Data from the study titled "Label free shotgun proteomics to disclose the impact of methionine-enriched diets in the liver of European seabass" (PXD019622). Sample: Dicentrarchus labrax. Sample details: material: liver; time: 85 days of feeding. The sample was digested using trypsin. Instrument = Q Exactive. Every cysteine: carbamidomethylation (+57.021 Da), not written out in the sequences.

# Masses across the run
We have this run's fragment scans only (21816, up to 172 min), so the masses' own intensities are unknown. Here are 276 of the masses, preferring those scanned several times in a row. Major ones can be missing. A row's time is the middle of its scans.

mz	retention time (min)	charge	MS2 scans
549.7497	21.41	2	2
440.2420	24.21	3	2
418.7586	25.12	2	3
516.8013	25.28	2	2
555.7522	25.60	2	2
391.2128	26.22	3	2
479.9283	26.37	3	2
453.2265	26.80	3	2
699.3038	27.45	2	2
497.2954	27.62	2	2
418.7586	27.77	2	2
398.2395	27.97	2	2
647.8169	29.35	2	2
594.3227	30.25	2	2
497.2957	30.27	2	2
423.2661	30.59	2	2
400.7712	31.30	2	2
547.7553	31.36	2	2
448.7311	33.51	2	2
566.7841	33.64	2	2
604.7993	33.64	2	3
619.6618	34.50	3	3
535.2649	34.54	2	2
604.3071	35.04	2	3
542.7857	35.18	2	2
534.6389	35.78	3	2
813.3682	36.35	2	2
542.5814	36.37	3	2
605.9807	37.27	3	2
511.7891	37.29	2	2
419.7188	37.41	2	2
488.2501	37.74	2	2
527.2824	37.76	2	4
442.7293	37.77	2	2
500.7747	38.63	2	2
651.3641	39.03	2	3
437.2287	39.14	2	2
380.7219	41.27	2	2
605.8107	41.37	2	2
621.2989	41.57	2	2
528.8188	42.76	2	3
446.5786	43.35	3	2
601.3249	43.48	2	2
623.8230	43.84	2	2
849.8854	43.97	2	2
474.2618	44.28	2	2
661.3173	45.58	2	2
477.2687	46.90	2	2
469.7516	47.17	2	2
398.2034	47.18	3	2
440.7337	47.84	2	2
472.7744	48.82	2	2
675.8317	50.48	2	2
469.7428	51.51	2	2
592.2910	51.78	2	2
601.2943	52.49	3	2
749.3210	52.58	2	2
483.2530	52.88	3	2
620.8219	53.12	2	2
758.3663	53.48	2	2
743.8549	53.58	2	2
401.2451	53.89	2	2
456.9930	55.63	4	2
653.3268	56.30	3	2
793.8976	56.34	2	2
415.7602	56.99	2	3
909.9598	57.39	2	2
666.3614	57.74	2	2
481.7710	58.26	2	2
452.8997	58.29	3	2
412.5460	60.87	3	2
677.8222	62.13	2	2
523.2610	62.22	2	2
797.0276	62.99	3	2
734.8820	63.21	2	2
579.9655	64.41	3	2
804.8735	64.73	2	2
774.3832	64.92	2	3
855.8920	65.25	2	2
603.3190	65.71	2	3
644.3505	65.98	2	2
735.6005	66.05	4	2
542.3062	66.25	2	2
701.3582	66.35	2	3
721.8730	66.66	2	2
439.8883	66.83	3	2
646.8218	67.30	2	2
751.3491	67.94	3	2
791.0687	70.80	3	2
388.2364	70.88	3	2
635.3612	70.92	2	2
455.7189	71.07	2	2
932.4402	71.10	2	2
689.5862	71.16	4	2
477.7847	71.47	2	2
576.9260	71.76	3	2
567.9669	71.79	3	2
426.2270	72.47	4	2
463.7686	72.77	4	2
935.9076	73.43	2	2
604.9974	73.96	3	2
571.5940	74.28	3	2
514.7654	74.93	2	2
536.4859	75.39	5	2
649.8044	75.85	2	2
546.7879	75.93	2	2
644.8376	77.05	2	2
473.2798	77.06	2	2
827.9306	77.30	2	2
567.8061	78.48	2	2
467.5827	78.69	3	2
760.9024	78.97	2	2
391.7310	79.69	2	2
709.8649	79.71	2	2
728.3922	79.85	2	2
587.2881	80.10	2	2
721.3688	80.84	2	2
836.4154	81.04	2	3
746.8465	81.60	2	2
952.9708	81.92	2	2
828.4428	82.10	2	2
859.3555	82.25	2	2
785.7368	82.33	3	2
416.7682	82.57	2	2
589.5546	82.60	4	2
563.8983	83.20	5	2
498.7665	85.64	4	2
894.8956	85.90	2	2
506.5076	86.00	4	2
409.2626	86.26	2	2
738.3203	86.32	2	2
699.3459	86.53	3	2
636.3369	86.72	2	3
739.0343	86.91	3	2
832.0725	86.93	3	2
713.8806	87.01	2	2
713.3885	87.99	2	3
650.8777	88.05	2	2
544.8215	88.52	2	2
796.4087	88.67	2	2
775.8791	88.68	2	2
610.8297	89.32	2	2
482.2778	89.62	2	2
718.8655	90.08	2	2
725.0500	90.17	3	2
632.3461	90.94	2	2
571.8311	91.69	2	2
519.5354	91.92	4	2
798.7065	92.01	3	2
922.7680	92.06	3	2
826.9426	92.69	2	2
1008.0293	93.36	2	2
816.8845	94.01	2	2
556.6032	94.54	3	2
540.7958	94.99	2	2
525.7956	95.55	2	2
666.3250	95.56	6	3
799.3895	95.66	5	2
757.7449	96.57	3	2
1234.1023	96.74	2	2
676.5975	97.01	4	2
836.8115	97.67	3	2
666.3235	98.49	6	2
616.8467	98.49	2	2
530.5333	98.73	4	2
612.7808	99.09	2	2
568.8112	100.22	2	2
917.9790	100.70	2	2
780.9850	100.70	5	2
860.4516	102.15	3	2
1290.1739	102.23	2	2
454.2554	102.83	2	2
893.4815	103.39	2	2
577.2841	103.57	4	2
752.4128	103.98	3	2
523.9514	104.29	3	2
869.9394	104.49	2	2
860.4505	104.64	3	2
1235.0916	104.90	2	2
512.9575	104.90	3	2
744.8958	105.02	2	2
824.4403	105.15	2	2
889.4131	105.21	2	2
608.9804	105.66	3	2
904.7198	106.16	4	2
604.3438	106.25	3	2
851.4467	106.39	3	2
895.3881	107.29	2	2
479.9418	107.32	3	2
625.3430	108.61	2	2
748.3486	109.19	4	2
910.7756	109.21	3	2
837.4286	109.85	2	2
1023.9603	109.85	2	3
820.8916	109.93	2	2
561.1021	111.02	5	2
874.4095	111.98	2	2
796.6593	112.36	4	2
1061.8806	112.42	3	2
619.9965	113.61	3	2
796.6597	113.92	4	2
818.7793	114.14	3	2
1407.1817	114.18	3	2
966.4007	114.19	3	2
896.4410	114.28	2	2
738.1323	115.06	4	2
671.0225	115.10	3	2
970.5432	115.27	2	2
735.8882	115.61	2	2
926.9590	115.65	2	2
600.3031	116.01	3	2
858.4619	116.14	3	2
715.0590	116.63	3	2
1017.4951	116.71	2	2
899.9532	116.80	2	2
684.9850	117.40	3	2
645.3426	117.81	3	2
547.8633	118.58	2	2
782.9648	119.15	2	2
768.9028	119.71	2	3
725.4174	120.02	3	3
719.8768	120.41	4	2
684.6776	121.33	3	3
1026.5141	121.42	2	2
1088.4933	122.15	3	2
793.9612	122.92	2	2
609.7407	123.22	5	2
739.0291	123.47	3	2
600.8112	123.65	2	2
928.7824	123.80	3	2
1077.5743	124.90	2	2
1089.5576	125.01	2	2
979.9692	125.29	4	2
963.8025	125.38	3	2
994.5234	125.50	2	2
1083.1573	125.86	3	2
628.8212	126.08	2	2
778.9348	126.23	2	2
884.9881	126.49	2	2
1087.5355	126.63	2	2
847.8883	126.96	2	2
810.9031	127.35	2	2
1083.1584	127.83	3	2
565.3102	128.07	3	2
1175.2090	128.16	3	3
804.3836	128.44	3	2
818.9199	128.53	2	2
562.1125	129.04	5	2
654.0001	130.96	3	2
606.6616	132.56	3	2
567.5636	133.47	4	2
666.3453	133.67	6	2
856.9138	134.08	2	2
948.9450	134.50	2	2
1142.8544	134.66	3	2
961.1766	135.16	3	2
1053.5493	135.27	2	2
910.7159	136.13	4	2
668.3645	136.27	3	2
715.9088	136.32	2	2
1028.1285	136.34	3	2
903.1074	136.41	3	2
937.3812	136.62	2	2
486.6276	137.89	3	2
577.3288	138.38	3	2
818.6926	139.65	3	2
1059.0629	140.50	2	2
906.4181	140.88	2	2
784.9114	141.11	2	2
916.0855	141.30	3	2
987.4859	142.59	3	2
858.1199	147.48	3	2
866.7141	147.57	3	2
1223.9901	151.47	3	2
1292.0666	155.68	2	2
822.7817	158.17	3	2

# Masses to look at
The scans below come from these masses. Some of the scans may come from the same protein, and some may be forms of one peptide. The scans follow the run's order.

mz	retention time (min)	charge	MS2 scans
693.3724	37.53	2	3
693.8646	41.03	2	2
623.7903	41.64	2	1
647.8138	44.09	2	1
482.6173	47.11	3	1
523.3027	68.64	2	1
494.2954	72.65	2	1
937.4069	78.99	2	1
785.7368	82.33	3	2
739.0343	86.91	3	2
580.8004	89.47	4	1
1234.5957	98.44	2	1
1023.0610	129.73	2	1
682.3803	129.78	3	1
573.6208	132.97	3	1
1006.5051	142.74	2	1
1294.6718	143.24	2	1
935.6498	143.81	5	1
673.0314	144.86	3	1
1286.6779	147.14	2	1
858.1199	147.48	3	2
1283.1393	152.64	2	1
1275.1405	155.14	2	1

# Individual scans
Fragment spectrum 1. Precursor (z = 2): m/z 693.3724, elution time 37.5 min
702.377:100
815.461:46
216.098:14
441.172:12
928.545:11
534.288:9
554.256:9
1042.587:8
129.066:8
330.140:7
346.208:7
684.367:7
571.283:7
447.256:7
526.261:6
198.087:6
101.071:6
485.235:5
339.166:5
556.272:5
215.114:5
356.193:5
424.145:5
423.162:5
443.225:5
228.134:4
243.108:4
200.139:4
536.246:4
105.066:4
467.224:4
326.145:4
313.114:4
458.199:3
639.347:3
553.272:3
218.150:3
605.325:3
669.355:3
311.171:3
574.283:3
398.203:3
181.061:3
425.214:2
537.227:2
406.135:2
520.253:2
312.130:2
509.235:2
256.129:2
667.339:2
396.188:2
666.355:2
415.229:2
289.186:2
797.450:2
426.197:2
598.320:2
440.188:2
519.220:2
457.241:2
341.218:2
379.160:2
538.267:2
Peak assignments:
m/z 101.071: a2
m/z 129.066: b2
m/z 198.087: b3-H2O
m/z 200.139: y2-H2O
m/z 215.114: int QN-CO
m/z 216.098: b3
m/z 218.150: y2
m/z 228.134: int NI
m/z 243.108: int QN
m/z 256.129: int PAS
m/z 289.186: y3
m/z 312.130: int SQN-H2O
m/z 326.145: b4-H2O
m/z 330.140: int SQN
m/z 341.218: int NII
m/z 346.208: y4
m/z 356.193: int QNI
m/z 440.188: b5-H2O
m/z 441.172: b5-NH3
m/z 443.225: int SQNI
m/z 447.256: y5
m/z 458.199: b5
m/z 485.235: int PASTGA
m/z 534.288: y6
m/z 553.272: b6-H2O
m/z 554.256: b6-NH3
m/z 571.283: b6
m/z 605.325: y7
m/z 666.355: b7-H2O
m/z 667.339: b7-NH3
m/z 684.367: b7
m/z 702.377: y8
m/z 797.450: y9-H2O
m/z 815.461: y9
m/z 928.545: y10
m/z 1042.587: y11
Matches: {"GASQNIIPASTGAAK": "firm, 99%"}

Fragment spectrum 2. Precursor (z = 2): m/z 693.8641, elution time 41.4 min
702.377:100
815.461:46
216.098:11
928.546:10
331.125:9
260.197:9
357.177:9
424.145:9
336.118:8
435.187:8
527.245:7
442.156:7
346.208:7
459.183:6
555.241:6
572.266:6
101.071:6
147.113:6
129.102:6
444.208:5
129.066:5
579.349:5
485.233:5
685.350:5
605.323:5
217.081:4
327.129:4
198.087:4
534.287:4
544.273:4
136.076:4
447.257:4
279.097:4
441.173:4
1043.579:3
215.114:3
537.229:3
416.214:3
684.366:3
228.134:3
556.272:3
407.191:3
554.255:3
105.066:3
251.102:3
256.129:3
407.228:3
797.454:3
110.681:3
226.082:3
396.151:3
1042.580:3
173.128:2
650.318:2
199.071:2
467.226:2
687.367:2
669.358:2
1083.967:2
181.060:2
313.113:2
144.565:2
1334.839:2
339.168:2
Against scan 1, the neutral mass is about 0.98 Da heavier. Shared peaks include scan 1's y4, y5, y6, y7, y8, y9, y10 and y11. Moved by the same mass: that scan's b5 to 459.183, b6 to 572.266, b7 to 685.350.
Peak assignments:
m/z 101.071: a2
m/z 129.066: b2
m/z 129.102: y1-H2O
m/z 147.113: y1
m/z 198.087: b3-H2O
m/z 199.071: int SQ(deam)-H2O
m/z 216.098: b3
m/z 217.081: int SQ(deam)
m/z 228.134: int NI
m/z 256.129: int PAS
m/z 313.113: int SQ(deam)N-H2O
m/z 327.129: b4-H2O
m/z 331.125: int SQ(deam)N
m/z 346.208: y4
m/z 357.177: int Q(deam)NI
m/z 441.173: b5-H2O
m/z 442.156: b5-NH3
m/z 444.208: int SQ(deam)NI
m/z 447.257: y5
m/z 459.183: b5
m/z 485.233: int PASTGA
m/z 534.287: y6
m/z 544.273: a6
m/z 554.255: b6-H2O
m/z 555.241: b6-NH3
m/z 572.266: b6
m/z 605.323: y7
m/z 684.366: y8-H2O
m/z 685.350: b7
m/z 702.377: y8
m/z 797.454: y9-H2O
m/z 815.461: y9
m/z 928.546: y10
m/z 1042.580: y11
Matches: {"GASQ(deam)NIIPASTGAAK": "fair, 65%", "GASQN(deam)IIPASTGAAK": "speculative, 30%"}
The fragments leave the site open.

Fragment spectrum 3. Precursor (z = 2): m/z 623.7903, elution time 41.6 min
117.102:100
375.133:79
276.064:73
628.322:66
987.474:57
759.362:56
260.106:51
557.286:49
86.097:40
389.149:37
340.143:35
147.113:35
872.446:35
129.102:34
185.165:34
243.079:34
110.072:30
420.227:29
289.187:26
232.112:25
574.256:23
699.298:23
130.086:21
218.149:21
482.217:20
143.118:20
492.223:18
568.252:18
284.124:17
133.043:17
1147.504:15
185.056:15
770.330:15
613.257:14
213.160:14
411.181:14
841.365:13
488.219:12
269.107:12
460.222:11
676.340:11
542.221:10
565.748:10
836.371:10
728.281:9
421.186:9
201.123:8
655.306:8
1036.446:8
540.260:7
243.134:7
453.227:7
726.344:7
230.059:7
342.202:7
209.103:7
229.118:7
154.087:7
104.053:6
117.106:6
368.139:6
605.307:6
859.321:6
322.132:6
Peak assignments:
m/z 86.097: imm. L/I
m/z 104.053: imm. M
m/z 110.072: imm. H
m/z 129.102: y1-H2O
m/z 130.086: y1-NH3
m/z 133.043: imm. C(cam)
m/z 147.113: y1
m/z 201.123: y2-NH3
m/z 209.103: int AH
m/z 218.149: y2
m/z 229.118: int DL
m/z 232.112: a2
m/z 260.106: b2
m/z 269.107: int HM
m/z 276.064: int CD
m/z 289.187: y3
m/z 340.143: int MAH
m/z 375.133: b3
m/z 389.149: int CDL
m/z 411.181: int AHMA
m/z 420.227: y4
m/z 453.227: int LMAH
m/z 460.222: a4
m/z 488.219: b4
m/z 540.260: y5-NH3
m/z 557.286: y5
m/z 565.748: y10-NH3 2+
m/z 574.256: y10 2+
m/z 628.322: y6
m/z 759.362: y7
m/z 872.446: y8
m/z 987.474: y9
m/z 1147.504: y10
Matches: {"VCDLMAHMAAK": "firm, 99%"}

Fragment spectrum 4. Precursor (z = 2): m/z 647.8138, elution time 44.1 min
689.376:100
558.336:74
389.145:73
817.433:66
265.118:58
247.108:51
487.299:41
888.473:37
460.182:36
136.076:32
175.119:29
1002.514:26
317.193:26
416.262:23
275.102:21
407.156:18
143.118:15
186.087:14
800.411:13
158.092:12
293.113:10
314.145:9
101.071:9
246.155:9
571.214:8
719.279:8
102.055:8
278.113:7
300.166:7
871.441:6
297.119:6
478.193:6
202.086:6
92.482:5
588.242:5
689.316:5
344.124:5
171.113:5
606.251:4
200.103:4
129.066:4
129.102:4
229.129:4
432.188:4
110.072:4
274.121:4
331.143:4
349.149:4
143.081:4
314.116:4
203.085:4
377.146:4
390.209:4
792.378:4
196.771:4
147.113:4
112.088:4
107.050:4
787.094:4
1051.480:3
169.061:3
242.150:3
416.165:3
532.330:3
Peak assignments:
m/z 101.071: imm. Q
m/z 102.055: a1
m/z 112.088: imm. R-NH3
m/z 136.076: imm. Y
m/z 143.081: int AA
m/z 143.118: int AV-CO
m/z 158.092: y1-NH3
m/z 171.113: int AV
m/z 175.119: y1
m/z 186.087: int NA
m/z 200.103: int AQ
m/z 203.085: int MA
m/z 229.129: y2-NH3
m/z 242.150: int AAV
m/z 246.155: y2
m/z 265.118: a2
m/z 274.121: int MAA
m/z 275.102: b2-H2O
m/z 278.113: int YN
m/z 293.113: b2
m/z 300.166: y3-NH3
m/z 314.145: int NAQ
m/z 317.193: y3
m/z 331.143: int AQM
m/z 349.149: int YNA
m/z 389.145: b3-H2O
m/z 407.156: b3
m/z 416.262: y4
m/z 460.182: b4-H2O
m/z 478.193: b4
m/z 487.299: y5
m/z 558.336: y6
m/z 588.242: b5-H2O
m/z 606.251: b5
m/z 689.376: y7
m/z 719.279: b6-H2O
m/z 800.411: y8-NH3
m/z 817.433: y8
m/z 871.441: y9-NH3
m/z 888.473: y9
m/z 1002.514: y10
Matches: {"EYNAQMAAVAAR": "firm, 99%"}

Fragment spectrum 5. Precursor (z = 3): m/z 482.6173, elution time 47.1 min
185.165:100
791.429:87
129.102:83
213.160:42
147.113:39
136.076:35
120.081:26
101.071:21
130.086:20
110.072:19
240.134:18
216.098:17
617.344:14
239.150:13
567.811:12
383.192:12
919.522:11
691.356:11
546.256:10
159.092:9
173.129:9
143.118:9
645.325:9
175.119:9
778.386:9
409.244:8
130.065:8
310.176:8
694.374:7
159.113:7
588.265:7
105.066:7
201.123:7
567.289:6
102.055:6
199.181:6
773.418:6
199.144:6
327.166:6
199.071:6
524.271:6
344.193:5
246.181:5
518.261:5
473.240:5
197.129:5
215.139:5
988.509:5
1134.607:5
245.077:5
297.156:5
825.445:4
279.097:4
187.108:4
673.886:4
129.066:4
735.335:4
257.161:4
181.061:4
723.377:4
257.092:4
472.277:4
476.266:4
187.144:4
Peak assignments:
m/z 101.071: imm. Q
m/z 129.102: y1-H2O
m/z 130.086: y1-NH3
m/z 136.076: imm. Y
m/z 147.113: y1
m/z 159.113: int VS-CO
m/z 185.165: a2
m/z 187.108: int VS
m/z 213.160: b2
m/z 216.098: int SQ
m/z 246.181: y2
m/z 257.161: int QK
m/z 279.097: int DY
m/z 310.176: y5-H2O 2+
m/z 344.193: int SQK
m/z 383.192: int PGLD
m/z 409.244: y3
m/z 524.271: y4
m/z 546.256: int PGLDY
m/z 567.811: y10 2+
m/z 617.344: y11 2+
m/z 645.325: int PGLDYV
m/z 673.886: y12 2+
m/z 694.374: y6
m/z 773.418: y7-H2O
m/z 791.429: y7
m/z 919.522: y8
m/z 1134.607: y10
Matches: {"VLVSQKPGLDYVK": "firm, 99%"}

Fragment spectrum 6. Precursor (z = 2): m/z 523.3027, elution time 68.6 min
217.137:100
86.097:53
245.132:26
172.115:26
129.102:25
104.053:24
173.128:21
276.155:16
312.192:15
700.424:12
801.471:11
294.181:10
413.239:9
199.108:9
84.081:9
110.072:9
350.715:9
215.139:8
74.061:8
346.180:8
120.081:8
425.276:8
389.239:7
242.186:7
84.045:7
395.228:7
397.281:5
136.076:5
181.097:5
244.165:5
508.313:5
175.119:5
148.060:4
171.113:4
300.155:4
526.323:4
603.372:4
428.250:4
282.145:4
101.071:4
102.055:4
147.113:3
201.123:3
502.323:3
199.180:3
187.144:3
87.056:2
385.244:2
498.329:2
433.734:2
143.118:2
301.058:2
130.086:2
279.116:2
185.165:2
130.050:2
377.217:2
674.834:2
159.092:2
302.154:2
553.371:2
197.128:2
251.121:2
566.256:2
Peak assignments:
m/z 74.061: imm. T
m/z 84.045: imm. E-H2O
m/z 84.081: imm. K-NH3
m/z 86.097: imm. L/I
m/z 102.055: imm. E
m/z 104.053: imm. M
m/z 130.050: y1-H2O
m/z 148.060: y1
m/z 171.113: int TP-CO
m/z 181.097: int TP-H2O
m/z 187.144: int IT-CO
m/z 197.128: int IT-H2O
m/z 199.108: int TP
m/z 215.139: int IT
m/z 217.137: a2
m/z 242.186: int IK
m/z 245.132: b2
m/z 276.155: y2
m/z 282.145: int TPT-H2O
m/z 294.181: int ITP-H2O
m/z 300.155: int TPT
m/z 312.192: int ITP
m/z 346.180: b3
m/z 350.715: y6 2+
m/z 389.239: y3
m/z 413.239: int ITPT
m/z 425.276: int PTII
m/z 502.323: y4
m/z 553.371: int PTIIK
m/z 603.372: y5
m/z 700.424: y6
m/z 801.471: y7
Matches: {"MITPTIIKE": "firm, 99%"}

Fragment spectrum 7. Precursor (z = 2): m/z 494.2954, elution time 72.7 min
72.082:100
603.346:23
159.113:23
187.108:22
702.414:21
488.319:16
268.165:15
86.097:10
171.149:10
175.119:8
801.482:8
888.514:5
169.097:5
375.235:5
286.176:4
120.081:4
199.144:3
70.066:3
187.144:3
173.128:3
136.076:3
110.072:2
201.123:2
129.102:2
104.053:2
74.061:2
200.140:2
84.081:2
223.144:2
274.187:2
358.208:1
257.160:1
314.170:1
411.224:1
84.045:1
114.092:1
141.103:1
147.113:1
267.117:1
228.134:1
Peak assignments:
m/z 72.082: imm. V
m/z 74.061: imm. T
m/z 86.097: imm. L/I
m/z 159.113: a2
m/z 169.097: b2-H2O
m/z 171.149: int VV-CO
m/z 173.128: int TV-CO
m/z 175.119: y1
m/z 187.108: b2
m/z 199.144: int VV
m/z 201.123: int TV
m/z 257.160: y2-NH3
m/z 268.165: b3-H2O
m/z 274.187: y2
m/z 286.176: b3
m/z 314.170: int VVD
m/z 358.208: y3-NH3
m/z 375.235: y3
m/z 488.319: y4
m/z 603.346: y5
m/z 702.414: y6
m/z 801.482: y7
m/z 888.514: y8
Matches: {"VSVVDLTVR": "firm, 99%"}

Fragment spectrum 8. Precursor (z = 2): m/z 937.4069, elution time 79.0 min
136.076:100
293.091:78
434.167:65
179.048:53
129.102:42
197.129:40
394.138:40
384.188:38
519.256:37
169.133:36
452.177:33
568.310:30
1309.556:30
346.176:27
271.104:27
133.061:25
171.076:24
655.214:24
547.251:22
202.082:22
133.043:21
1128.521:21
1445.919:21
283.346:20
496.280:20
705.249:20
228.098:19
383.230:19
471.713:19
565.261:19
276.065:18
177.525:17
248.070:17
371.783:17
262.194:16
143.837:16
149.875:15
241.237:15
Peak assignments:
m/z 133.043: imm. C(cam)
m/z 136.076: imm. Y
m/z 169.133: int PV-CO
m/z 179.048: y1
m/z 197.129: int PV
m/z 202.082: int SN
m/z 248.070: int SC
m/z 276.065: y2-NH3
m/z 293.091: y2
m/z 383.230: int PVVS
m/z 394.138: y3
m/z 434.167: b4-H2O
m/z 452.177: b4
m/z 547.251: b5-H2O
m/z 565.261: b5
m/z 568.310: int PVVSNA
m/z 655.214: y5
m/z 1309.556: y12
Matches: {"YSNSLPVVSNASCTTNC": "good, 90%"}

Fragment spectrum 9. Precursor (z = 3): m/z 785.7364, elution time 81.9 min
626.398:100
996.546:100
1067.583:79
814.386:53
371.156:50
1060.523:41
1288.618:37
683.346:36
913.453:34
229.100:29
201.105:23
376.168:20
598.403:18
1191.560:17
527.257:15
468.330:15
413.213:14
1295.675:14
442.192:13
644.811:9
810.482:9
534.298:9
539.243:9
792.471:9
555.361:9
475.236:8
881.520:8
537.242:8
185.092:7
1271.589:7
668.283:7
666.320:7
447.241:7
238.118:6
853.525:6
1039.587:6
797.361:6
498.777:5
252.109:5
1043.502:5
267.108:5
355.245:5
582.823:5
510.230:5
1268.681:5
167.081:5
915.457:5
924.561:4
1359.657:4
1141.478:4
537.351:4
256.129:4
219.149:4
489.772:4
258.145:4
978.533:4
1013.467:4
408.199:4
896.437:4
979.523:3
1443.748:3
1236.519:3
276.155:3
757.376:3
Peak assignments:
m/z 167.081: int PS-H2O
m/z 185.092: int PS
m/z 201.105: int PM-CO
m/z 229.100: int PM
m/z 238.118: int SAP-H2O
m/z 252.109: int NH
m/z 256.129: int SAP
m/z 258.145: y2-H2O
m/z 267.108: int HE
m/z 276.155: y2
m/z 355.245: b3
m/z 371.156: int PSAD
m/z 376.168: int PMF
m/z 408.199: int GVNH
m/z 413.213: y3
m/z 442.192: int PSADA
m/z 468.330: b4
m/z 475.236: int PMFV
m/z 489.772: b10-H2O 2+
m/z 498.777: b10 2+
m/z 510.230: y4-NH3
m/z 527.257: y4
m/z 534.298: b11 2+
m/z 537.351: b5-H2O
m/z 539.243: int PSADAP
m/z 555.361: b5
m/z 582.823: b12 2+
m/z 598.403: a6
m/z 626.398: b6
m/z 644.811: y11 2+
m/z 666.320: y6-NH3
m/z 683.346: y6
m/z 792.471: b8-H2O
m/z 797.361: y7-NH3
m/z 810.482: b8
m/z 814.386: y7
m/z 853.525: a9
m/z 881.520: b9
m/z 913.453: y8
m/z 978.533: b10-H2O
m/z 979.523: b10-NH3
m/z 996.546: b10
m/z 1039.587: a11
m/z 1043.502: y9-NH3
m/z 1060.523: y9
m/z 1067.583: b11
m/z 1191.560: y10
m/z 1271.589: y11-NH3
m/z 1288.618: y11
m/z 1295.675: b13
m/z 1359.657: y12
Matches: {"RVVISAPSADAPMFVMGVNHEK": "firm, 99%"}

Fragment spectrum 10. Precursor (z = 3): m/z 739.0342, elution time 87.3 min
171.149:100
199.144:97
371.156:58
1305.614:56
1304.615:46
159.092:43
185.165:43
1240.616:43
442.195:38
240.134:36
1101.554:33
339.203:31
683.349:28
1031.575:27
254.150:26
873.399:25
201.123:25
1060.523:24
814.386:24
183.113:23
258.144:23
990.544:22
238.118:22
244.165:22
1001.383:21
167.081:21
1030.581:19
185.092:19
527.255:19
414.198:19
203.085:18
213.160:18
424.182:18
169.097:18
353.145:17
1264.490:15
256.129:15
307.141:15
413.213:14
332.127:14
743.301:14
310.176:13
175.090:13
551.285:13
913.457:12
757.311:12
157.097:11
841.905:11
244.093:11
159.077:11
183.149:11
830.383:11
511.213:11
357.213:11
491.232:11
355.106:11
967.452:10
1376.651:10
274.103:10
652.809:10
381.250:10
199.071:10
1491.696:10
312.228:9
Against scan 9, this peptide measures about 140.11 Da lighter. Shared peaks include scan 9's y3, y4, y6, y7, y8 and y9.
Peak assignments:
m/z 171.149: a2
m/z 199.144: b2
m/z 238.118: int SAP-H2O
m/z 256.129: int SAP
m/z 258.144: y2-H2O
m/z 274.103: int SAD
m/z 312.228: b3
m/z 371.156: int PSAD
m/z 381.250: b4-H2O
m/z 413.213: y3
m/z 442.195: int PSADA
m/z 491.232: int PM(ox)FV
m/z 527.255: y4
m/z 652.809: y11 2+
m/z 683.349: y6
m/z 814.386: y7
m/z 873.399: y16 2+
m/z 913.457: y8
m/z 1060.523: y9
m/z 1240.616: y11-CH4SO
m/z 1304.615: y11
m/z 1305.614: y11 13C
Matches: {"VVISAPSADAPM(ox)FVMGVNHEK": "firm, 99%"}

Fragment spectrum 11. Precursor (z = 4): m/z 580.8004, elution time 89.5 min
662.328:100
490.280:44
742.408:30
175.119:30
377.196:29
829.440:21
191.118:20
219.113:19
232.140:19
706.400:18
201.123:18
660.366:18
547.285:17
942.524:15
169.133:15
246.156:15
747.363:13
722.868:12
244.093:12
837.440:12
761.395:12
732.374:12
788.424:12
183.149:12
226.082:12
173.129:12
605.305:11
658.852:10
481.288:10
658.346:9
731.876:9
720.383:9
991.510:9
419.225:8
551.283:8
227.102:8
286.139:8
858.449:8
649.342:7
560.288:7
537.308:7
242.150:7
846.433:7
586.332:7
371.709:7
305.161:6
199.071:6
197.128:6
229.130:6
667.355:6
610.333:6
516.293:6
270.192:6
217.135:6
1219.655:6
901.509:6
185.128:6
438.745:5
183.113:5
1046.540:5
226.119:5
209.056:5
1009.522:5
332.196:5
Peak assignments:
m/z 169.133: int PV-CO
m/z 175.119: y1
m/z 197.128: int PV
m/z 226.082: b2-H2O
m/z 227.102: int EP
m/z 229.130: y2-NH3
m/z 242.150: int QL
m/z 244.093: b2
m/z 246.156: y2
m/z 286.139: int GDL
m/z 377.196: y3
m/z 490.280: y4
m/z 551.283: b9-H2O 2+
m/z 560.288: b9 2+
m/z 605.305: y5
m/z 658.346: b11-H2O 2+
m/z 658.852: b11-H2O 2+ 13C
m/z 662.328: y6
m/z 667.355: b11 2+
m/z 722.868: b12-H2O 2+
m/z 731.876: b12 2+
m/z 732.374: b12 2+ 13C
m/z 761.395: y7
m/z 858.449: y8
m/z 991.510: b8
Matches: {"ENPIFRPHQLTEPVGDLMAR": "firm, 99%"}

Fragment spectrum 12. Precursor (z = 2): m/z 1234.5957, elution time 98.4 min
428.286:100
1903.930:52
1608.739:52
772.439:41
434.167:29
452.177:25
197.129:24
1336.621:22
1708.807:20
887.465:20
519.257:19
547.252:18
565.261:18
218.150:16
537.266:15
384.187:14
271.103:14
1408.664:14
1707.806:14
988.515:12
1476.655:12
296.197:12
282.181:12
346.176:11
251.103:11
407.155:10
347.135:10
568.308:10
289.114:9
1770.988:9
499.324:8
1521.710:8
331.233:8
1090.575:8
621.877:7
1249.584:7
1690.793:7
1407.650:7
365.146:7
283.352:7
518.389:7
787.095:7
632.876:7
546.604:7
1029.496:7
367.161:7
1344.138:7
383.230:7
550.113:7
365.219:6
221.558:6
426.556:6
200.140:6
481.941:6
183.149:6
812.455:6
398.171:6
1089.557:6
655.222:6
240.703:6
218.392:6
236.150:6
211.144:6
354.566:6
Against scan 8, the neutral mass is about 594.38 Da heavier. The peaks in common include scan 8's b4 and b5. Shifted by that mass: scan 8's y2 to 887.465 (y8 here), y3 to 988.515 (y9 here), y5 to 1249.584 (y11 here), y12 to 1903.930 (y18 here).
Peak assignments:
m/z 183.149: int LP-CO
m/z 197.129: int PV
m/z 200.140: y2-H2O
m/z 211.144: int LP
m/z 218.150: y2
m/z 251.103: b2
m/z 271.103: int SNS-H2O
m/z 282.181: int LAP
m/z 289.114: int SNS
m/z 296.197: int PVV
m/z 331.233: y3
m/z 347.135: b3-H2O
m/z 365.146: b3
m/z 383.230: int PVVS
m/z 428.286: y4
m/z 434.167: b4-H2O
m/z 452.177: b4
m/z 499.324: y5
m/z 537.266: a5
m/z 547.252: b5-H2O
m/z 565.261: b5
m/z 568.308: int PVVSNA
m/z 772.439: y7
m/z 887.465: y8
m/z 988.515: y9
m/z 1089.557: y10
m/z 1249.584: y11
m/z 1336.621: y12
m/z 1407.650: y13
m/z 1521.710: y14
m/z 1608.739: y15
m/z 1707.806: y16
m/z 1708.807: y16 13C
m/z 1903.930: y18
Matches: {"YSNSLPVVSNASCTTN(deam)CLAPLAK": "firm, 99%"}

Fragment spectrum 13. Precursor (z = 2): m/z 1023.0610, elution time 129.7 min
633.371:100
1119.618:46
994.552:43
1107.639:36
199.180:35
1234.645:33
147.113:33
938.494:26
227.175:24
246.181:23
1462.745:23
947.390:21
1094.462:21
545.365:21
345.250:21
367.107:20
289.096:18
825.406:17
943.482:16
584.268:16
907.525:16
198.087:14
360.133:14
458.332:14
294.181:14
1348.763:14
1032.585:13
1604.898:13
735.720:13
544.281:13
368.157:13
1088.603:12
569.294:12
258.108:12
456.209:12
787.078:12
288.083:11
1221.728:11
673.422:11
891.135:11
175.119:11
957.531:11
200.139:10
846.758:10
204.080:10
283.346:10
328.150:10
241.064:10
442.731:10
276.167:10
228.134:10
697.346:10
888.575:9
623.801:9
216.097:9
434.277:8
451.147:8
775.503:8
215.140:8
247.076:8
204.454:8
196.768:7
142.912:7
Peak assignments:
m/z 147.113: y1
m/z 246.181: y2
m/z 294.181: b3-H2O
m/z 328.150: int PTE
m/z 345.250: y3
m/z 456.209: int PTEQ
m/z 458.332: y4
m/z 545.365: y5
m/z 569.294: b5
m/z 584.268: int PTEQQ
m/z 673.422: y6
m/z 697.346: b6
m/z 825.406: b7
m/z 907.525: y8
m/z 938.494: b8
m/z 957.531: y17-H2O 2+
m/z 994.552: y9
m/z 1107.639: y10
m/z 1604.898: y14
Matches: {"IPTEQQQLLSAYQSLVVK": "good, 90%"}

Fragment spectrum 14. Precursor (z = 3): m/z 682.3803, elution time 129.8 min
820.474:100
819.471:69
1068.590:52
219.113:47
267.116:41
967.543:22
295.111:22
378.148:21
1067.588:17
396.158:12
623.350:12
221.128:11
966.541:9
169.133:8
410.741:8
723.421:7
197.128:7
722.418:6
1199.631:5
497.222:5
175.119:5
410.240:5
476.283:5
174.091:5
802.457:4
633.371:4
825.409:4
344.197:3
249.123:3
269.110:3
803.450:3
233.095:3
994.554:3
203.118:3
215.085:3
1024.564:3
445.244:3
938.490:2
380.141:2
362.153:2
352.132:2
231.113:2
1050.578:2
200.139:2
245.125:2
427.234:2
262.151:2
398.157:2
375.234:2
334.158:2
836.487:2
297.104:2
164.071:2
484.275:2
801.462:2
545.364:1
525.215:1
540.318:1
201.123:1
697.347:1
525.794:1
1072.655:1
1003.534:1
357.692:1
The same neutral mass as scan 13, in a different charge state and at about the same time. The peaks in common include scan 13's b6, b7, b8, y5 and y9.
Peak assignments:
m/z 545.364: y5
m/z 697.347: b6
m/z 825.409: b7
m/z 836.487: y7
m/z 938.490: b8
m/z 994.554: y9
Matches: {"IPTEQQQLLSAYQSLVVK": "good, 90%"}

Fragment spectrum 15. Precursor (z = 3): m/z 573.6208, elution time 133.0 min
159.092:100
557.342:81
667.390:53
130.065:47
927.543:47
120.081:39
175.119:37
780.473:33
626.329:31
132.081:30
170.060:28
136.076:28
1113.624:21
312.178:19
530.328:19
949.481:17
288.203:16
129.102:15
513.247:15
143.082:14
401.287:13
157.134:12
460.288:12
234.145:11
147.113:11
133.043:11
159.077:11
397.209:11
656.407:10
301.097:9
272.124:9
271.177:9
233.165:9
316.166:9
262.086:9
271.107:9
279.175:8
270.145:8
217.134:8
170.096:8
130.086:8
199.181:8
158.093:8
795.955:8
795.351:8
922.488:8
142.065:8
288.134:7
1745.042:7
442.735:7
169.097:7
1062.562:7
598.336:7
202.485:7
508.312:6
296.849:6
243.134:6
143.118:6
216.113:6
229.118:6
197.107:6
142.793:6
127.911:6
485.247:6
Peak assignments:
m/z 120.081: imm. F
m/z 133.043: imm. C(cam)
m/z 158.093: y1-NH3
m/z 159.092: imm. W
m/z 175.119: y1
m/z 271.177: y2-NH3
m/z 288.134: b2
m/z 288.203: y2
m/z 401.287: y3
m/z 530.328: y4
m/z 667.390: y5
m/z 780.473: y6
m/z 927.543: y7
m/z 1113.624: y8
Matches: {"WTGTCWFIHELLR": "firm, 99%"}

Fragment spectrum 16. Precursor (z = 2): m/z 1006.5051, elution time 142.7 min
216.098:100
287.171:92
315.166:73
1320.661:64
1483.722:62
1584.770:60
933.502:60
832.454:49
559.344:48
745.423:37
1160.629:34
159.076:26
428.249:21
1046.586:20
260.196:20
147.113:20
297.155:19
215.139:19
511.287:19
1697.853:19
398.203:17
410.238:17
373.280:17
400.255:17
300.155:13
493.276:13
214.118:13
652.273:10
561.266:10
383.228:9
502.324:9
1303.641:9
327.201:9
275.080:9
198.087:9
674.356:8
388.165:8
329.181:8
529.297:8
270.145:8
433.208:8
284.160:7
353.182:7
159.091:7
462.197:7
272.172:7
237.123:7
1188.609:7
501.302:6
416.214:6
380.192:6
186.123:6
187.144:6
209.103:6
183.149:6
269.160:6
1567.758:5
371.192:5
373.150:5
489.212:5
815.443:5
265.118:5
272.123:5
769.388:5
Peak assignments:
m/z 147.113: y1
m/z 159.076: b2
m/z 159.091: imm. W
m/z 187.144: int LT-CO
m/z 198.087: b3-H2O
m/z 214.118: int GGV
m/z 215.139: int LT
m/z 216.098: b3
m/z 237.123: int TY-CO
m/z 260.196: y2
m/z 265.118: int TY
m/z 275.080: int CN
m/z 287.171: a4
m/z 297.155: b4-H2O
m/z 300.155: int GEL
m/z 315.166: b4
m/z 327.201: int GGVL
m/z 329.181: int NLT
m/z 373.150: int WGE
m/z 373.280: y3
m/z 388.165: int CNL
m/z 400.255: a5
m/z 410.238: b5-H2O
m/z 416.214: int NLTS
m/z 428.249: b5
m/z 489.212: int CNLT
m/z 501.302: a6
m/z 502.324: y4
m/z 511.287: b6-H2O
m/z 529.297: b6
m/z 559.344: y5
m/z 674.356: b7-H2O
m/z 745.423: y6
m/z 832.454: y7
m/z 933.502: y8
m/z 1046.586: y9
m/z 1160.629: y10
m/z 1303.641: y11-NH3
m/z 1320.661: y11
m/z 1483.722: y12
m/z 1584.770: y13
m/z 1697.853: y14
Matches: {"TGGVLTYCNLTSWGELLK": "good, 90%"}

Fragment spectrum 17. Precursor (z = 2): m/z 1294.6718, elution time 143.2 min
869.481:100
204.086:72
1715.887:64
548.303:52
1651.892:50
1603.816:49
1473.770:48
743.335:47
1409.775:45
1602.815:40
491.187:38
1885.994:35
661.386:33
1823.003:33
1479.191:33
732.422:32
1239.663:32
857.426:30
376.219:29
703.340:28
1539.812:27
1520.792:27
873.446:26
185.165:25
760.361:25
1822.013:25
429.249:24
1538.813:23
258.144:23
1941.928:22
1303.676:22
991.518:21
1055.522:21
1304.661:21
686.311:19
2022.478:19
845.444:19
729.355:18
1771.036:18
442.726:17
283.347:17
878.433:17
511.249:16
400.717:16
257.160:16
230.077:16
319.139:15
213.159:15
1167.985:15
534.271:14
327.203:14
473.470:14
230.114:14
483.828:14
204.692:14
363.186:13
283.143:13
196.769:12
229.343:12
Peak assignments:
m/z 185.165: a2
m/z 213.159: b2
m/z 230.077: int ND
m/z 230.114: int TQ
m/z 257.160: y2-H2O
m/z 258.144: y2-NH3
m/z 319.139: int NFG
m/z 327.203: b3
m/z 376.219: y3
m/z 429.249: y4-H2O
m/z 491.187: int NDNF
m/z 548.303: y5
m/z 661.386: y6
m/z 686.311: b6-NH3
m/z 703.340: b6
m/z 732.422: y7
m/z 743.335: b7-NH3
m/z 760.361: b7
m/z 845.444: a8
m/z 869.481: y8
m/z 873.446: b8
m/z 1239.663: y12-CH4SO
m/z 1303.676: y12
m/z 1409.775: y14-CH4SO
m/z 1473.770: y14
m/z 1538.813: y15-CH4SO
m/z 1539.812: y15-CH4SO 13C
m/z 1602.815: y15
m/z 1603.816: y15 13C
m/z 1651.892: y16-CH4SO
m/z 1715.887: y16
m/z 1822.013: y18-CH4SO
m/z 1823.003: y18-CH4SO 13C
m/z 1885.994: y18
Matches: {"VINDNFGIIEGLM(ox)STVHAITATQK": "firm, 99%"}

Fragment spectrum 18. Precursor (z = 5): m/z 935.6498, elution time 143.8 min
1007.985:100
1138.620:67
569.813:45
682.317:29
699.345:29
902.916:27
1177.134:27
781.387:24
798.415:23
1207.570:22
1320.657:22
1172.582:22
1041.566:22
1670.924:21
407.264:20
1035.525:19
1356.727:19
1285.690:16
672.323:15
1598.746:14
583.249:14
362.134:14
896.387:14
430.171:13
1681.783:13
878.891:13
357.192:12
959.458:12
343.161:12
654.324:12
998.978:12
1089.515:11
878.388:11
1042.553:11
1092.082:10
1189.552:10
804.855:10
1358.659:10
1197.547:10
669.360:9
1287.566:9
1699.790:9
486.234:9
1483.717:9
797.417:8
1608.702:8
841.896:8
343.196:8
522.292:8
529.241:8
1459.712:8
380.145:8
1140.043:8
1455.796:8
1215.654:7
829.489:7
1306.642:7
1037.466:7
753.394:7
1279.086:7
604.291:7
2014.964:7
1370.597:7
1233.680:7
Peak assignments:
m/z 343.161: int ENV
m/z 357.192: b3
m/z 362.134: int YDT-H2O
m/z 380.145: int YDT
m/z 407.264: y3
m/z 430.171: int WEN
m/z 486.234: b4
m/z 522.292: y4
m/z 529.241: int WENV
m/z 583.249: b5-NH3
m/z 669.360: y5
m/z 672.323: y16 3+
m/z 682.317: b6-NH3
m/z 699.345: b6
m/z 781.387: b7-NH3
m/z 797.417: y6
m/z 798.415: b7
m/z 902.916: y14 2+
m/z 959.458: y15 2+
m/z 998.978: y16-H2O 2+
m/z 1007.985: y16 2+
m/z 1035.525: y8
m/z 1089.515: y17 2+
m/z 1140.043: y18 2+
m/z 1172.582: y9
m/z 1197.547: y19 2+
m/z 1279.086: y20 2+
m/z 1358.659: y10
m/z 1459.712: y11
m/z 1699.790: y13-H2O
m/z 2014.964: y16
Matches: {"GLWENVVPTLPDNHFDGILYDTYPLSEETWHTHQFDFIK": "firm, 99%"}

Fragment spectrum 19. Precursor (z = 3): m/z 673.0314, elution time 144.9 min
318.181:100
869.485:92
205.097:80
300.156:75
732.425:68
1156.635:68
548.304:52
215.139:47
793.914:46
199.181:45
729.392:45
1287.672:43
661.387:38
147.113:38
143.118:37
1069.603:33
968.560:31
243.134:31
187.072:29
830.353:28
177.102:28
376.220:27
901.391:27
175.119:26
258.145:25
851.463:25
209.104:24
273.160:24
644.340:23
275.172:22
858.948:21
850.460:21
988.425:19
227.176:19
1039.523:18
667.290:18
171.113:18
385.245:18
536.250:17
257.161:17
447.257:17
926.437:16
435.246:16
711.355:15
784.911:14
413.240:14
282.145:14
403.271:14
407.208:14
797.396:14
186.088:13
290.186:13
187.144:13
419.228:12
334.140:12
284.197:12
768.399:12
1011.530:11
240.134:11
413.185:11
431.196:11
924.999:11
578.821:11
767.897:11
Relative to scan 17, this peptide measures about 571.26 Da lighter. Shared peaks include that scan's y3, y5, y6, y7 and y8.
Peak assignments:
m/z 143.118: int GI-CO
m/z 147.113: y1
m/z 171.113: int GI
m/z 177.102: a2
m/z 187.072: int EG
m/z 187.144: int IT-CO
m/z 199.181: int II-CO
m/z 205.097: b2
m/z 209.104: int HA
m/z 215.139: int IT
m/z 227.176: int II
m/z 243.134: int IE
m/z 257.161: y2-H2O
m/z 258.145: y2-NH3
m/z 275.172: y2
m/z 282.145: int IEG-H2O
m/z 284.197: int GII
m/z 290.186: a3
m/z 300.156: int IEG
m/z 318.181: b3
m/z 376.220: y3
m/z 413.240: int GIIE
m/z 431.196: int EGLM
m/z 435.246: y8 2+
m/z 447.257: y4
m/z 548.304: y5
m/z 578.821: y11 2+
m/z 644.340: y12 2+
m/z 661.387: y6
m/z 729.392: y14 2+
m/z 732.425: y7
m/z 784.911: y15-H2O 2+
m/z 793.914: y15 2+
m/z 850.460: y16 2+
m/z 869.485: y8
m/z 968.560: y9
m/z 1069.603: y10
m/z 1156.635: y11
m/z 1287.672: y12
Matches: {"FGIIEGLMSTVHAITATQK": "firm, 99%"}

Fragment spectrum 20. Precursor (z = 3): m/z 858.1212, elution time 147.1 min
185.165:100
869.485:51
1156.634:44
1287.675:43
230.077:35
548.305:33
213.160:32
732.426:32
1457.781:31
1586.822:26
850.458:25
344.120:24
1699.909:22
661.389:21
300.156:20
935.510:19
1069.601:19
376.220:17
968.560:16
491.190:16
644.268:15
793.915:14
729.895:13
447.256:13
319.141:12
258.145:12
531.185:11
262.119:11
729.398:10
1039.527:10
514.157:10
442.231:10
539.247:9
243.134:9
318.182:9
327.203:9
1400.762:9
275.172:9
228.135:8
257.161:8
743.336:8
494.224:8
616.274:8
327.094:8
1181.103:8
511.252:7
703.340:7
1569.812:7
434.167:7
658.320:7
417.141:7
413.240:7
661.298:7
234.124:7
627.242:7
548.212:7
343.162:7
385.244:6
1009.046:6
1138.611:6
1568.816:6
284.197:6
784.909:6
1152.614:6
Against scan 17, this peptide measures about 15.99 Da lighter. Recurring here: scan 17's b2, b3, b6, y3, y5, y6, y7 and y8. Moved by the same mass: scan 17's y12 to 1287.675, y14 to 1457.781, y15 to 1586.822, y16 to 1699.909.
Peak assignments:
m/z 185.165: a2
m/z 213.160: b2
m/z 228.135: int IN
m/z 230.077: int ND
m/z 234.124: int NF-CO
m/z 243.134: int IE
m/z 257.161: y2-H2O
m/z 258.145: y2-NH3
m/z 262.119: int NF
m/z 275.172: y2
m/z 284.197: int GII
m/z 300.156: int IEG
m/z 318.182: int FGI
m/z 319.141: int NFG
m/z 327.203: b3
m/z 343.162: int IND
m/z 344.120: int NDN
m/z 376.220: y3
m/z 413.240: int GIIE
m/z 434.167: int DNFG
m/z 442.231: b4
m/z 447.256: y4
m/z 491.190: int NDNF
m/z 539.247: b5-NH3
m/z 548.305: y5
m/z 661.389: y6
m/z 703.340: b6
m/z 729.398: y14 2+
m/z 729.895: y14 2+ 13C
m/z 732.426: y7
m/z 743.336: b7-NH3
m/z 784.909: y15-H2O 2+
m/z 793.915: y15 2+
m/z 850.458: y16 2+
m/z 869.485: y8
m/z 935.510: y18 2+
m/z 968.560: y9
m/z 1009.046: y19 2+
m/z 1069.601: y10
m/z 1156.634: y11
m/z 1287.675: y12
m/z 1400.762: y13
m/z 1457.781: y14
m/z 1568.816: y15-H2O
m/z 1569.812: y15-H2O 13C
m/z 1586.822: y15
m/z 1699.909: y16
Matches: {"VINDNFGIIEGLMSTVHAITATQK": "firm, 99%"}

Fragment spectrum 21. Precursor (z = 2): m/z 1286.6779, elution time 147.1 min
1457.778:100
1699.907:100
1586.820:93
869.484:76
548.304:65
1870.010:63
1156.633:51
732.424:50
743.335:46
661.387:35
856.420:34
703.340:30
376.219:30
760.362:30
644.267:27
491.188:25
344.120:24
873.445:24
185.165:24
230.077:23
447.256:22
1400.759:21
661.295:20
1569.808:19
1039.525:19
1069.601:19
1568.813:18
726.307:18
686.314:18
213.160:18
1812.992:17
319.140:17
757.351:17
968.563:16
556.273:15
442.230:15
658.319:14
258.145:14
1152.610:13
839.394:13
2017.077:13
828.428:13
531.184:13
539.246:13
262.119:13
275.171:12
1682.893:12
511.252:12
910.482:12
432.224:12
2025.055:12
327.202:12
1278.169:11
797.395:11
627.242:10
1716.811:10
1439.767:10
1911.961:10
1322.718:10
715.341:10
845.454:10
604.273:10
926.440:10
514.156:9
Same neutral mass as scan 20, in a different charge state and at about the same time. Recurring here: that scan's y7, y8, y10, y11, y13, y14, y15 and y16.
Peak assignments:
m/z 185.165: a2
m/z 213.160: b2
m/z 230.077: int ND
m/z 258.145: y2-NH3
m/z 262.119: int NF
m/z 275.171: y2
m/z 319.140: int NFG
m/z 327.202: b3
m/z 344.120: int NDN
m/z 376.219: y3
m/z 432.224: int NFGI
m/z 442.230: b4
m/z 447.256: y4
m/z 491.188: int NDNF
m/z 539.246: b5-NH3
m/z 548.304: y5
m/z 556.273: b5
m/z 661.387: y6
m/z 686.314: b6-NH3
m/z 703.340: b6
m/z 732.424: y7
m/z 743.335: b7-NH3
m/z 760.362: b7
m/z 845.454: a8
m/z 856.420: b8-NH3
m/z 869.484: y8
m/z 873.445: b8
m/z 1069.601: y10
m/z 1156.633: y11
m/z 1278.169: parent-NH3 2+
m/z 1400.759: y13
m/z 1439.767: y14-H2O
m/z 1457.778: y14
m/z 1568.813: y15-H2O
m/z 1569.808: y15-H2O 13C
m/z 1586.820: y15
m/z 1682.893: y16-NH3
m/z 1699.907: y16
m/z 1812.992: y17
m/z 1870.010: y18
m/z 1911.961: b18
m/z 2017.077: y19
m/z 2025.055: b19
Matches: {"VINDNFGIIEGLMSTVHAITATQK": "firm, 99%"}

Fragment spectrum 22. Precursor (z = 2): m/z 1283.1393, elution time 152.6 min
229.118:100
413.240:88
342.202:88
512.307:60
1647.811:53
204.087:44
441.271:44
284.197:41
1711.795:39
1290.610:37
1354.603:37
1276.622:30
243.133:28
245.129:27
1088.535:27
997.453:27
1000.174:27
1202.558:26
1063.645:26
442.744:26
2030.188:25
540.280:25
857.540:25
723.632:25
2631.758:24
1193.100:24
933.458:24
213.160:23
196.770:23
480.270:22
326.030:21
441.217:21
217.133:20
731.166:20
Peak assignments:
m/z 229.118: b2
m/z 284.197: int IVA
m/z 342.202: b3
m/z 413.240: int EIVA
m/z 441.217: y3
m/z 441.271: b4
m/z 512.307: b5
m/z 540.280: y4-CH4SO
m/z 933.458: y7-CH4SO
m/z 997.453: y7
m/z 1290.610: y10-CH4SO
m/z 1354.603: y10
m/z 1647.811: y13-CH4SO
Matches: {"VEIVAINDPFIDLEYMVYM(ox)FK": "good, 85%"}

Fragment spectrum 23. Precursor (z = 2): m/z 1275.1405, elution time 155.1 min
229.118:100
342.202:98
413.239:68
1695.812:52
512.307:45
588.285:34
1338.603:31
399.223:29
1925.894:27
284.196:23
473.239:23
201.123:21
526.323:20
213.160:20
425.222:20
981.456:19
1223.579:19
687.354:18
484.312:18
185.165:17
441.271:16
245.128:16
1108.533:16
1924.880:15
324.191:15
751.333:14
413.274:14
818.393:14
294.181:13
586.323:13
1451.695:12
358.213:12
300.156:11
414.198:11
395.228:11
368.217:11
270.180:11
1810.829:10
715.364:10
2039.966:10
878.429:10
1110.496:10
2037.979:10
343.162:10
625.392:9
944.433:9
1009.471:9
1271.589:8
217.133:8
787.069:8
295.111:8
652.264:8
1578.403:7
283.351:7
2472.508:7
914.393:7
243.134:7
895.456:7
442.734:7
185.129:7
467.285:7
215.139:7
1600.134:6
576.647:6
Against scan 22, the neutral mass is about 16.00 Da lighter. Recurring here: that scan's b2, b3, b4 and b5. Shifted by that mass: that scan's y3 to 425.222, y7 to 981.456, y10 to 1338.603.
Peak assignments:
m/z 185.129: int AI
m/z 185.165: int IV-CO
m/z 201.123: a2
m/z 213.160: int IV
m/z 215.139: int EI-CO
m/z 217.133: int PF-CO
m/z 229.118: b2
m/z 243.134: int EI
m/z 245.128: int PF
m/z 284.196: int IVA
m/z 294.181: y2
m/z 295.111: int YM
m/z 324.191: b3-H2O
m/z 342.202: b3
m/z 343.162: int IND
m/z 358.213: int PFI
m/z 413.239: int EIVA
m/z 413.274: a4
m/z 414.198: int AIND
m/z 425.222: y3
m/z 441.271: b4
m/z 473.239: int DPFI
m/z 484.312: a5
m/z 512.307: b5
m/z 586.323: int PFIDL
m/z 588.285: y4
m/z 625.392: b6
m/z 687.354: y5
m/z 715.364: int PFIDLE
m/z 818.393: y6
m/z 981.456: y7
m/z 1110.496: y8
m/z 1223.579: y9
m/z 1338.603: y10
m/z 1451.695: y11
m/z 1695.812: y13
m/z 1810.829: y14
m/z 1924.880: y15
m/z 1925.894: y15 13C
m/z 2037.979: y16
Matches: {"VEIVAINDPFIDLEYMVYMFK": "firm, 99%"}

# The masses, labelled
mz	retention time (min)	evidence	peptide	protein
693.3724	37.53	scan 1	GASQNIIPASTGAAK	Glyceraldehyde-3-phosphate dehydrogenase (A0A8C4DCF7)
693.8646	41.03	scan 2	GASQ(deam)NIIPASTGAAK (site uncertain)	Glyceraldehyde-3-phosphate dehydrogenase (A0A8C4DCF7)
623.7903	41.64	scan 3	VCDLMAHMAAK	Glyceraldehyde-3-phosphate dehydrogenase (A0A8C4DCF7)
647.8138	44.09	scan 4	EYNAQMAAVAAR	lrrc59
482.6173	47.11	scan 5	VLVSQKPGLDYVK	Histamine N-methyltransferase (A0A8C4HZB9)
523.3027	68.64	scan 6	MITPTIIKE	gamt
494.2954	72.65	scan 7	VSVVDLTVR	Glyceraldehyde-3-phosphate dehydrogenase (A0A8C4DCF7)
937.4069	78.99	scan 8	YSNSLPVVSNASCTTNC	Glyceraldehyde-3-phosphate dehydrogenase (A0A8C4DCF7)
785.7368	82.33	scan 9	RVVISAPSADAPMFVMGVNHEK	Glyceraldehyde-3-phosphate dehydrogenase (A0A8C4DCF7)
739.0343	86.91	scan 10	VVISAPSADAPM(ox)FVMGVNHEK	Glyceraldehyde-3-phosphate dehydrogenase (A0A8C4DCF7)
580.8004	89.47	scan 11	ENPIFRPHQLTEPVGDLMAR	trim25
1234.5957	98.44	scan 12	YSNSLPVVSNASCTTN(deam)CLAPLAK	Glyceraldehyde-3-phosphate dehydrogenase (A0A8C4DCF7)
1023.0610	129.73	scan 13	IPTEQQQLLSAYQSLVVK	ufl1
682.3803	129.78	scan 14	IPTEQQQLLSAYQSLVVK	ufl1
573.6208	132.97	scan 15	WTGTCWFIHELLR	ufc1
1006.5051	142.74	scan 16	TGGVLTYCNLTSWGELLK	gamt
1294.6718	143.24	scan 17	VINDNFGIIEGLM(ox)STVHAITATQK	Glyceraldehyde-3-phosphate dehydrogenase (A0A8C4DCF7)
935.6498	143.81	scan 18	GLWENVVPTLPDNHFDGILYDTYPLSEETWHTHQFDFIK	gamt
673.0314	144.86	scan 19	FGIIEGLMSTVHAITATQK	Glyceraldehyde-3-phosphate dehydrogenase (A0A8C4DCF7)
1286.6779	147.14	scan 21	VINDNFGIIEGLMSTVHAITATQK	Glyceraldehyde-3-phosphate dehydrogenase (A0A8C4DCF7)
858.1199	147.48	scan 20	VINDNFGIIEGLMSTVHAITATQK	Glyceraldehyde-3-phosphate dehydrogenase (A0A8C4DCF7)
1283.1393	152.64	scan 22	VEIVAINDPFIDLEYMVYM(ox)FK	Glyceraldehyde-3-phosphate dehydrogenase (A0A8C4DCF7)
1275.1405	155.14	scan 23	VEIVAINDPFIDLEYMVYMFK	Glyceraldehyde-3-phosphate dehydrogenase (A0A8C4DCF7)

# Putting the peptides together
- Scans 1, 2, 3, 7, 8, 9, 10, 12, 17, 19, 20, 21, 22 and 23: 10 peptides of Glyceraldehyde-3-phosphate dehydrogenase (A0A8C4DCF7). These scans cover residues 57-77, 147-215, 230-244, 269-277 and 353-363 of its 364 residues.
- Scans 6, 16 and 18: 3 peptides of Guanidinoacetate N-methyltransferase (gamt, A0A8C4I4X9). These scans cover residues 114-152, 161-178 and 227-235 of its 235 residues.